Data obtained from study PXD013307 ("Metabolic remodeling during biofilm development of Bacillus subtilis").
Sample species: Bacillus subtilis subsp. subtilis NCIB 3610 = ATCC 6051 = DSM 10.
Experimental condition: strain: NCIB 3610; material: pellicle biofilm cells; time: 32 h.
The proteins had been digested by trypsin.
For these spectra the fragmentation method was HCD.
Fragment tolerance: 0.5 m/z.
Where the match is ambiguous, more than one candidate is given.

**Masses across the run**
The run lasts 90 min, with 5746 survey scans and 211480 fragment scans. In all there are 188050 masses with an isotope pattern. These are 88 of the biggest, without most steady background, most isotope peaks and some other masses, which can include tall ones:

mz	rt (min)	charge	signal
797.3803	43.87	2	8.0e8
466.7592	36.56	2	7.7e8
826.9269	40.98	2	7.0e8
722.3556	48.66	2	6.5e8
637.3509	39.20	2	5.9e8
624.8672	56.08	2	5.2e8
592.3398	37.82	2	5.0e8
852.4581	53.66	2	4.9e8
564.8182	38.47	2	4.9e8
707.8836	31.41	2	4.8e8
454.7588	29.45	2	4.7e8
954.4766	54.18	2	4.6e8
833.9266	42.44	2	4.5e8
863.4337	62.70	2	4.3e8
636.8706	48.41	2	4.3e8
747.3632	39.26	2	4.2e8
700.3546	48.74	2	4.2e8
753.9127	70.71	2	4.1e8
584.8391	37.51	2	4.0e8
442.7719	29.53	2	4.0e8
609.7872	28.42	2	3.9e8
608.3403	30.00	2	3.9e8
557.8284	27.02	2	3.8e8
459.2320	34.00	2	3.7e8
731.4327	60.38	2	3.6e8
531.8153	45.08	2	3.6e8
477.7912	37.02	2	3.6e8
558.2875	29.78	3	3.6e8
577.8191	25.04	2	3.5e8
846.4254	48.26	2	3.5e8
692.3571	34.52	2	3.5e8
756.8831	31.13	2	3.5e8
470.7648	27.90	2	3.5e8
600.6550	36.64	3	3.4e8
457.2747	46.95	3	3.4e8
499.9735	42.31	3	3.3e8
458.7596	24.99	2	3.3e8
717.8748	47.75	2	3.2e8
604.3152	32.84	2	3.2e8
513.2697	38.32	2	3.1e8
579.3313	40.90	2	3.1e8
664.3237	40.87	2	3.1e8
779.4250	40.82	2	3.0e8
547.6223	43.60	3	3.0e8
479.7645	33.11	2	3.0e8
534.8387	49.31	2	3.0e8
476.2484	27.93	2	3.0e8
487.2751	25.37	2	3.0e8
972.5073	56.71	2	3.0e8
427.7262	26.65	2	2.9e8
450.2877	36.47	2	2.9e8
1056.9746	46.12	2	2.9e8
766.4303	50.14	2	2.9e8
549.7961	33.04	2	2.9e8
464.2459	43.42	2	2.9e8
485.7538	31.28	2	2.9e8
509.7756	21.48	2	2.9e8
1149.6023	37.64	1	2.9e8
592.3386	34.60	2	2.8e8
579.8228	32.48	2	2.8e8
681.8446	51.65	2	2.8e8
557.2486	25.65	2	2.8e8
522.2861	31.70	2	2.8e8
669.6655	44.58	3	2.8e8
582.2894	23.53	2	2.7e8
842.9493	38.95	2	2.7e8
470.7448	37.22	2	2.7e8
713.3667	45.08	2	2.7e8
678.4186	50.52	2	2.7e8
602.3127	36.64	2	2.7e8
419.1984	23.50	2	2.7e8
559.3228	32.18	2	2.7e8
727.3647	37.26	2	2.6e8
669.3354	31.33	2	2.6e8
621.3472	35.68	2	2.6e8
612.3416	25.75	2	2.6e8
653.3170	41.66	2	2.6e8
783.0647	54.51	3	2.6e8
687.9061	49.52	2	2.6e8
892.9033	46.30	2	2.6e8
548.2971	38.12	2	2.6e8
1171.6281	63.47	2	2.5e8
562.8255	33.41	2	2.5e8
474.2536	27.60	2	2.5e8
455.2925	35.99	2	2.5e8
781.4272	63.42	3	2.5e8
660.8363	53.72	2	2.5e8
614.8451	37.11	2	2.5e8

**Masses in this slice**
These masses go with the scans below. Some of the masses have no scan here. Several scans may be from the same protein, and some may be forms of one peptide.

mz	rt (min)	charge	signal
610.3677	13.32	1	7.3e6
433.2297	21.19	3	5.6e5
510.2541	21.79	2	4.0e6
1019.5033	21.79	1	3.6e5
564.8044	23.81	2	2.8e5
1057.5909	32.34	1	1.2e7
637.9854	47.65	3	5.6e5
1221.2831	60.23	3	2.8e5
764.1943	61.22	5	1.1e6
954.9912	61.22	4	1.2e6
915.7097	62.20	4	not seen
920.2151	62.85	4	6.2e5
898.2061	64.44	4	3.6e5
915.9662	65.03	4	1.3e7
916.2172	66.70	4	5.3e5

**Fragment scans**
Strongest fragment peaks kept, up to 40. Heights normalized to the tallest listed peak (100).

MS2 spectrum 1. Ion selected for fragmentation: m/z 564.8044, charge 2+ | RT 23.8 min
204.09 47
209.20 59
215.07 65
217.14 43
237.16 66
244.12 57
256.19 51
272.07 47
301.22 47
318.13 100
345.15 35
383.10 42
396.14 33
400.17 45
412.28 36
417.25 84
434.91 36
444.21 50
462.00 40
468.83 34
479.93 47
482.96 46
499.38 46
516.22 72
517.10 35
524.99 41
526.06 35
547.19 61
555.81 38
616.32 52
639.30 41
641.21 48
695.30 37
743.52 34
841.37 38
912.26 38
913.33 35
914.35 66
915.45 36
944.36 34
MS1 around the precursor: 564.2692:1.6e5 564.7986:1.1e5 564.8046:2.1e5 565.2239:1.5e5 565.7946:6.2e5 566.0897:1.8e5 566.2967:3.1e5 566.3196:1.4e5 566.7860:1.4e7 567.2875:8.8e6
Labelled peaks: y3 (318.13), y4 (417.25), y5 (516.22), y9 (914.35), b2 (215.07), a3 (244.12), y2 (204.09), b3 (272.07), p-H2O 2+ (555.81), y9 13C (915.45), y7 (743.52)
Proposed peptides: {"VDGNNLVVNGK": 0.99}
Protein: Glyceraldehyde-3-phosphate dehydrogenase 1 (gapA, P09124)

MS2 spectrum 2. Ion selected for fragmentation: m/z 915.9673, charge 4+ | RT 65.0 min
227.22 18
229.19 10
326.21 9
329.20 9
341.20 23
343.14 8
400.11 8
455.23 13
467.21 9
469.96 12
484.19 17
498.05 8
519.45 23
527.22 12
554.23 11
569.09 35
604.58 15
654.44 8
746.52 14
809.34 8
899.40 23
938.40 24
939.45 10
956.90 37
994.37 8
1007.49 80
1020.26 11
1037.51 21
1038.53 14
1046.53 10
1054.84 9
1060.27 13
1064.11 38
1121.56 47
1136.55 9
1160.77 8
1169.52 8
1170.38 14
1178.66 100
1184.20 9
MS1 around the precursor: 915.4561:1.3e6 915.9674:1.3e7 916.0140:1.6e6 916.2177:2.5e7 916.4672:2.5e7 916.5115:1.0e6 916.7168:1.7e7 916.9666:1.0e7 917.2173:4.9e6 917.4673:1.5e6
Labelled peaks: y18 2+ (1007.49), y17 2+ (956.90), b9 (938.40), y3 (341.20), b10 2+ (519.45), b10 (1037.51), b5 (484.19), b10 13C (1038.53), y5 (527.22), y9 (1046.53), b9 13C (939.45), b11 (1136.55), b5-NH3 or y8 2+ (467.21), b8 (809.34)
Proposed peptides: {"AALNNPEVEVVAVNDLTDANMLAHLLQYDSVHGK": 0.90}
Protein: Glyceraldehyde-3-phosphate dehydrogenase 1 (gapA, P09124)

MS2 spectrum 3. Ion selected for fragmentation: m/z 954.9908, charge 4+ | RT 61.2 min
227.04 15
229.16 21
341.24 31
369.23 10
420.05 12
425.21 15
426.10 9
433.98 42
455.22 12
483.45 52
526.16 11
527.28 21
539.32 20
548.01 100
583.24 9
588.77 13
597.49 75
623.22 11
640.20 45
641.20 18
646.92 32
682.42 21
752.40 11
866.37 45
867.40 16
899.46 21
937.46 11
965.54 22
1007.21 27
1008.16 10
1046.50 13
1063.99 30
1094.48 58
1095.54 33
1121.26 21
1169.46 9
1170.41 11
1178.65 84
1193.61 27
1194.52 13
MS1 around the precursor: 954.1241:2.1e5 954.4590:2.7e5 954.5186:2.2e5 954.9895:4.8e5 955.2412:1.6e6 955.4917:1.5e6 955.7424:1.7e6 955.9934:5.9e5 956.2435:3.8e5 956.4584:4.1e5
Against scan 2, the neutral mass is about 156.09 Da heavier. The peaks in common include scan 2's y3, y5, y9 and y18 2+. Shifted by that mass, divided by the ion's charge: scan 2's b5 to 640.20 (b6 here), b8 to 965.54 (b9 here), b9 to 1094.48 (b10 here), b10 to 1193.61 (b11 here), b10 2+ to 597.49 (b11 2+ here).
Labelled peaks: b10 2+ (548.01), b11 2+ (597.49), b10 (1094.48), b9 2+ (483.45), b6 (640.20), b8 (866.37), b8 2+ (433.98), b10 13C (1095.54), b12 2+ (646.92), y3 (341.24), y19 2+ (1063.99), b11 (1193.61), y18 2+ (1007.21), b9 (965.54), y5 (527.28), b13 2+ (682.42), y20 2+ (1121.26), b6 13C (641.20), b8 13C (867.40), b11 13C (1194.52), y9 (1046.50), b6-NH3 (623.22), b5 (526.16), a9 (937.46), b7 2+ (369.23)
Proposed peptides: {"RAALNNPEVEVVAVNDLTDANMLAHLLQYDSVHGK": 0.90}
Protein: Glyceraldehyde-3-phosphate dehydrogenase 1 (gapA, P09124)

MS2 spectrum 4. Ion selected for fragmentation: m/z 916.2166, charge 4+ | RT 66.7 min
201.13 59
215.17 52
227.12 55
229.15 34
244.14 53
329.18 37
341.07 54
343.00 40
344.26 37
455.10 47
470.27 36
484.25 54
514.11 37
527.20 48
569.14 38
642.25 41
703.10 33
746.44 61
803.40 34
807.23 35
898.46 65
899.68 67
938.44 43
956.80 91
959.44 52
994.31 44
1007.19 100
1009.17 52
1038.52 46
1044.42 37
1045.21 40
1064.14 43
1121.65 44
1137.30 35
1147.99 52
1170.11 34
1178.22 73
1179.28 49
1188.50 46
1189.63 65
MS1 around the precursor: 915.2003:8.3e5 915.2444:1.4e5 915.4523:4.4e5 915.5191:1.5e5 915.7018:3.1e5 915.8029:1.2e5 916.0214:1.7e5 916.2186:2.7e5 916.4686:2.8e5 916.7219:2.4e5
Labelled peaks: y18 2+ (1007.19), y17 2+ (956.80), y21 2+ (1178.22), y3 (341.07), b5 (484.25), b22 2+ (1147.99), y5 (527.20), b9 (938.44), y6 (642.25)
Proposed peptides: {"AALNNPEVEVVAVNDLTDANMLAHLLQYDSVHGK selected as M+1": 0.40, "AALNNPEVEVVAVNDLTDAN(+0.98)MLAHLLQYDSVHGK": 0.10, "AALNNPEVEVVAVNDLTDANMLAHLLQ(+0.98)YDSVHGK": 0.05}
Protein: Glyceraldehyde-3-phosphate dehydrogenase 1 (gapA, P09124), if the peptide is right

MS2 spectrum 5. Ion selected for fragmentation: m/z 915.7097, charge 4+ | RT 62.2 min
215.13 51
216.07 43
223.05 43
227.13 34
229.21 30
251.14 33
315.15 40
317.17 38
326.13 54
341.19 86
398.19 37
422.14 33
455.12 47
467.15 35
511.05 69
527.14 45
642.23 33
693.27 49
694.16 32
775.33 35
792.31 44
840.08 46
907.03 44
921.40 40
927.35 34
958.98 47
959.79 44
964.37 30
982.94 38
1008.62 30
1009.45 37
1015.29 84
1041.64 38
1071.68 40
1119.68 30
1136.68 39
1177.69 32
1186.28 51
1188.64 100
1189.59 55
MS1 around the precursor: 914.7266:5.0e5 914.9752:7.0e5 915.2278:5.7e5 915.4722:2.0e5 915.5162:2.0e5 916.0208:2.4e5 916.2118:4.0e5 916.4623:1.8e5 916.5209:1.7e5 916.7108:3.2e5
Labelled peaks: y3 (341.19), y18 2+ (1015.29), y21 2+ (1186.28), b7 (693.27), y5 (527.14), b8 (792.31), y16 2+ (907.03), b9 (921.40), y19 2+ (1071.68), b5 (467.15), b8-NH3 (775.33), y6 (642.23), y17 2+ (964.37), b11 (1119.68)
Proposed peptides: {"AALN(-17.03)NPEVEVVAVNDLTDANM(+15.99)LAHLLQYDSVHGK": 0.20, "AALNN(-17.03)PEVEVVAVNDLTDANM(+15.99)LAHLLQYDSVHGK": 0.20}
Localization is not certain.
Protein: Glyceraldehyde-3-phosphate dehydrogenase 1 (gapA, P09124), if the peptide is right

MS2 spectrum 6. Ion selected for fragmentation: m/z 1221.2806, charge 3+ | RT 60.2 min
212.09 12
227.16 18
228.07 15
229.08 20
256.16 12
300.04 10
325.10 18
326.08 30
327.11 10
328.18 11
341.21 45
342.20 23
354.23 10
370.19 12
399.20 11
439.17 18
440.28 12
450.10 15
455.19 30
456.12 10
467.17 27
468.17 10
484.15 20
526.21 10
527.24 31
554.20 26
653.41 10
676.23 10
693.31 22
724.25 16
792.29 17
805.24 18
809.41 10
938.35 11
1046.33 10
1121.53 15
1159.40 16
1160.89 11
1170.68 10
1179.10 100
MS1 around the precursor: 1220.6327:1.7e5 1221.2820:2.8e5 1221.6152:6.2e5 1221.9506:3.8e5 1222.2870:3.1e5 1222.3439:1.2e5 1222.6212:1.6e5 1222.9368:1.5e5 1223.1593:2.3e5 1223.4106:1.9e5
Labelled peaks: y3 (341.21), y5 (527.24), b5-NH3 (467.17), b7-NH3 (693.31), b5 (484.15), y7 (805.24), b8-NH3 (792.29), y20 2+ (1121.53), b4 (370.19), y4 (440.28), b3 (256.16), b9 (938.35), b5-NH3 13C (468.17), b8 (809.41)
Proposed peptides: {"AALNNPEVEVVAVNDLTDANMLAHLLQ(+0.98)YDSVHGK": 0.30, "AALNNPEVEVVAVNDLTDAN(+0.98)MLAHLLQYDSVHGK": 0.25, "AALNNPEVEVVAVN(+0.98)DLTDANMLAHLLQYDSVHGK": 0.20, "AALNNPEVEVVAVNDLTDANMLAHLLQYDSVHGK selected as M+1": 0.05}
Protein: Glyceraldehyde-3-phosphate dehydrogenase 1 (gapA, P09124)

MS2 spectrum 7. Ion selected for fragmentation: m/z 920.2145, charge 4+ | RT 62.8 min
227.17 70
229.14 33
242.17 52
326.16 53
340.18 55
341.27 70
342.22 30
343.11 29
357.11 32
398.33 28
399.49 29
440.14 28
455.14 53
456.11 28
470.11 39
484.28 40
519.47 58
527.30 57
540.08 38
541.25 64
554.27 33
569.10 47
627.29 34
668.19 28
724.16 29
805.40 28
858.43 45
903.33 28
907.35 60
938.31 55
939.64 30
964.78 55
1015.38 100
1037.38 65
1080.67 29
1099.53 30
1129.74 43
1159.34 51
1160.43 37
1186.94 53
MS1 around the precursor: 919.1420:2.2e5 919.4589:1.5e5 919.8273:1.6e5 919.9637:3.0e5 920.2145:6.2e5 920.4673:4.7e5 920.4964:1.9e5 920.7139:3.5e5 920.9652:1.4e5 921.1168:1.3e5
Labelled peaks: y18 2+ (1015.38), y3 (341.27), b10 (1037.38), y16 2+ (907.35), y5 (527.30), y17 2+ (964.78), b9 (938.31), y21 2+ (1186.94), y10 (1159.34), y20 2+ (1129.74), b5 (484.28), y10 13C (1160.43), b21 2+ (1099.53), y7 (805.40), y4 (440.14)
Proposed peptides: {"AALNNPEVEVVAVNDLTDAN(+0.98)M(+15.99)LAHLLQYDSVHGK": 0.50, "AALNNPEVEVVAVNDLTDANM(+15.99)LAHLLQYDSVHGK selected as M+1": 0.20, "AALNNPEVEVVAVNDLTDANM(+15.99)LAHLLQ(+0.98)YDSVHGK": 0.15}
Protein: Glyceraldehyde-3-phosphate dehydrogenase 1 (gapA, P09124), if the peptide is right

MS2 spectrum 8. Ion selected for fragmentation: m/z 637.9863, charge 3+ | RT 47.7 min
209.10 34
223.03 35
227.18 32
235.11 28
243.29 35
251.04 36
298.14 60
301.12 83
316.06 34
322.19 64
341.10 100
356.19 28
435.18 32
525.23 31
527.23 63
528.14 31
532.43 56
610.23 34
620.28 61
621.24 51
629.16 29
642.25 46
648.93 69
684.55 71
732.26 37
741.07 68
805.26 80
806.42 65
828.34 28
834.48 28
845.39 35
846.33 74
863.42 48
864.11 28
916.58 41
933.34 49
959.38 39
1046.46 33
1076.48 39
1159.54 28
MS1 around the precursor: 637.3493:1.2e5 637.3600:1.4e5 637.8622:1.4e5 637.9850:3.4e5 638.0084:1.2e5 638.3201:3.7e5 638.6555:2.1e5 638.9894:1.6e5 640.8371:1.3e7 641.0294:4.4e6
Relative to scan 2, the neutral mass is about 1748.90 Da lighter. Shared peaks include that scan's y3, y5 and y9.
Labelled peaks: y3 (341.10), b3 (301.12), y7 (805.26), y12 2+ (684.55), y11 2+ (648.93), y13 2+ (741.07), y5 (527.23), y8 (933.34), y15 2+ (863.42), y6 (642.25), y9 (1046.46), y10 (1159.54)
Proposed peptides: {"DANMLAHLLQYDSVHGK": 0.99}
Protein: Glyceraldehyde-3-phosphate dehydrogenase 1 (gapA, P09124)

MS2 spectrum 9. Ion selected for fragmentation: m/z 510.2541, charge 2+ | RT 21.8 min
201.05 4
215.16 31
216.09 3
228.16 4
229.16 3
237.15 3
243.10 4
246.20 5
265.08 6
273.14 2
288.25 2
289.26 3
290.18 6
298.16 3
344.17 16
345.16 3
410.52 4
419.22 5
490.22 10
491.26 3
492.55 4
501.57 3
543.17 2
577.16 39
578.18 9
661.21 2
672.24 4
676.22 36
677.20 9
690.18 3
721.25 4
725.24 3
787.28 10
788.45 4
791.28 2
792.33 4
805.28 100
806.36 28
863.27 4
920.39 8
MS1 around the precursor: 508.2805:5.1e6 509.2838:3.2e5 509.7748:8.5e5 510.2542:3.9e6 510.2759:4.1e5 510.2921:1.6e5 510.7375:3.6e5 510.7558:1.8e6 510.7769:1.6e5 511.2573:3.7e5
Labelled peaks: y7 (805.28), y5 (577.16), y6 (676.22), b2 (215.16), y7 13C (806.36), b3 (344.17), y4 (490.22), y7-H2O (787.28), y6 13C (677.20), y5 13C (578.18), y2 (290.18), y3 (419.22), y7-H2O 13C (788.45), y5 2+ (289.26), y4 13C (491.26), y2-NH3 (273.14)
Proposed peptides: {"TIEVSAERD": 0.99}
Protein: Glyceraldehyde-3-phosphate dehydrogenase 1 (gapA, P09124)

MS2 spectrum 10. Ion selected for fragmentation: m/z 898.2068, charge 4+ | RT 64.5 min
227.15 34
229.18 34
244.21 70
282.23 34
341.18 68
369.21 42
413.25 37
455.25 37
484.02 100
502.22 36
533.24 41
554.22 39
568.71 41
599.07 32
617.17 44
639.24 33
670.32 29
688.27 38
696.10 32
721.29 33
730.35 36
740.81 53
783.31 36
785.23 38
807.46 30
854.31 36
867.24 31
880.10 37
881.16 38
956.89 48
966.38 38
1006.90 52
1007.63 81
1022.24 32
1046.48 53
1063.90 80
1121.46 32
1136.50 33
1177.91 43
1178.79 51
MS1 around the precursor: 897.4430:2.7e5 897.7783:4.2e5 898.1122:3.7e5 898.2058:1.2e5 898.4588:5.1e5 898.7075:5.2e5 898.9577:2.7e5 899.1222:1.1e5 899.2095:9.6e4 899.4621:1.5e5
Against scan 2, the neutral mass is about 71.04 Da lighter. Recurring here: scan 2's y3, y9 and y17 2+. Shifted by that mass: that scan's b5 to 413.25 (b4 here), b9 to 867.24 (b8 here), b10 to 966.38 (b9 here).
Labelled peaks: y19 2+ (1063.90), y3 (341.18), y9 (1046.48), y18 2+ (1006.90), y17 2+ (956.89), y21 2+ (1177.91), b9 (966.38), b4 (413.25), b11 (1136.50), b6 (639.24), y20 2+ (1121.46), b8 (867.24)
Proposed peptides: {"ALNNPEVEVVAVNDLTDANMLAHLLQYDSVHGK": 0.90}
Protein: Glyceraldehyde-3-phosphate dehydrogenase 1 (gapA, P09124)

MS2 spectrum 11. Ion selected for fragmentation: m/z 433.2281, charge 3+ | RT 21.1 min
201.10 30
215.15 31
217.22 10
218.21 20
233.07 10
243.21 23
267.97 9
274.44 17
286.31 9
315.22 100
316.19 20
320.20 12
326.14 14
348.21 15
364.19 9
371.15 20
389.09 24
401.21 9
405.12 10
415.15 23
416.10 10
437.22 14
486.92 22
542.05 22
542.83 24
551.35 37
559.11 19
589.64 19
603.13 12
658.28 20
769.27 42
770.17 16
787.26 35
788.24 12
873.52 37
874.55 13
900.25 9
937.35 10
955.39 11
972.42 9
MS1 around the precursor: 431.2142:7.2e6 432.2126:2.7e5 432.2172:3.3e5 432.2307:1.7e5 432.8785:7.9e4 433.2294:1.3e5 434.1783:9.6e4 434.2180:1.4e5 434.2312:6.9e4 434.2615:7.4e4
Labelled peaks: y3 (315.22), y10 2+ (551.35), y8 (873.52), y2-NH3 (201.10), y9 2+ (486.92), y2 (218.21), y8 2+ (437.22), b3 (326.14), y8 13C (874.55), y9 (972.42)
Proposed peptides: {"T(-18.01)IEVSAERDPAK": 0.20, "TIE(-18.01)VSAERDPAK": 0.20}
Localization is not certain.
Protein: Glyceraldehyde-3-phosphate dehydrogenase 1 (gapA, P09124), if the peptide is right

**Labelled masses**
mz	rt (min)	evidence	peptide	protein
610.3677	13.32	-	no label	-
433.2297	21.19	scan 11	T(-18.01)IEVSAERDPAK (only a guess)	gapA, if the peptide is right
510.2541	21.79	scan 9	TIEVSAERD	gapA
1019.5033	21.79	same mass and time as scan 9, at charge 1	TIEVSAERD	gapA
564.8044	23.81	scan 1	VDGNNLVVNGK	gapA
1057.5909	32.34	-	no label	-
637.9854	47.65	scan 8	DANMLAHLLQYDSVHGK	gapA
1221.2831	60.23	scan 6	AALNNPEVEVVAVNDLTDANMLAHLLQ(+0.98)YDSVHGK (modification uncertain)	gapA
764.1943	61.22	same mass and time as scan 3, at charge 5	RAALNNPEVEVVAVNDLTDANMLAHLLQYDSVHGK	gapA
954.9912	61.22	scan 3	RAALNNPEVEVVAVNDLTDANMLAHLLQYDSVHGK	gapA
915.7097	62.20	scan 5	AALN(-17.03)NPEVEVVAVNDLTDANM(+15.99)LAHLLQYDSVHGK (only a guess)	gapA, if the peptide is right
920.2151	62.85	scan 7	AALNNPEVEVVAVNDLTDAN(+0.98)M(+15.99)LAHLLQYDSVHGK (only a guess)	gapA, if the peptide is right
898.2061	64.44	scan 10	ALNNPEVEVVAVNDLTDANMLAHLLQYDSVHGK	gapA
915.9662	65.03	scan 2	AALNNPEVEVVAVNDLTDANMLAHLLQYDSVHGK	gapA
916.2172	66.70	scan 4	AALNNPEVEVVAVNDLTDANMLAHLLQYDSVHGK selected as M+1 (only a guess)	gapA, if the peptide is right

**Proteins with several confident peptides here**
- Scans 1, 2, 3, 6, 8, 9 and 10: 6 peptides of Glyceraldehyde-3-phosphate dehydrogenase 1 (gapA, P09124). These scans cover residues 19-53 and 60-79 of its 335 residues. Scans 4, 5, 7 and 11 may belong here too.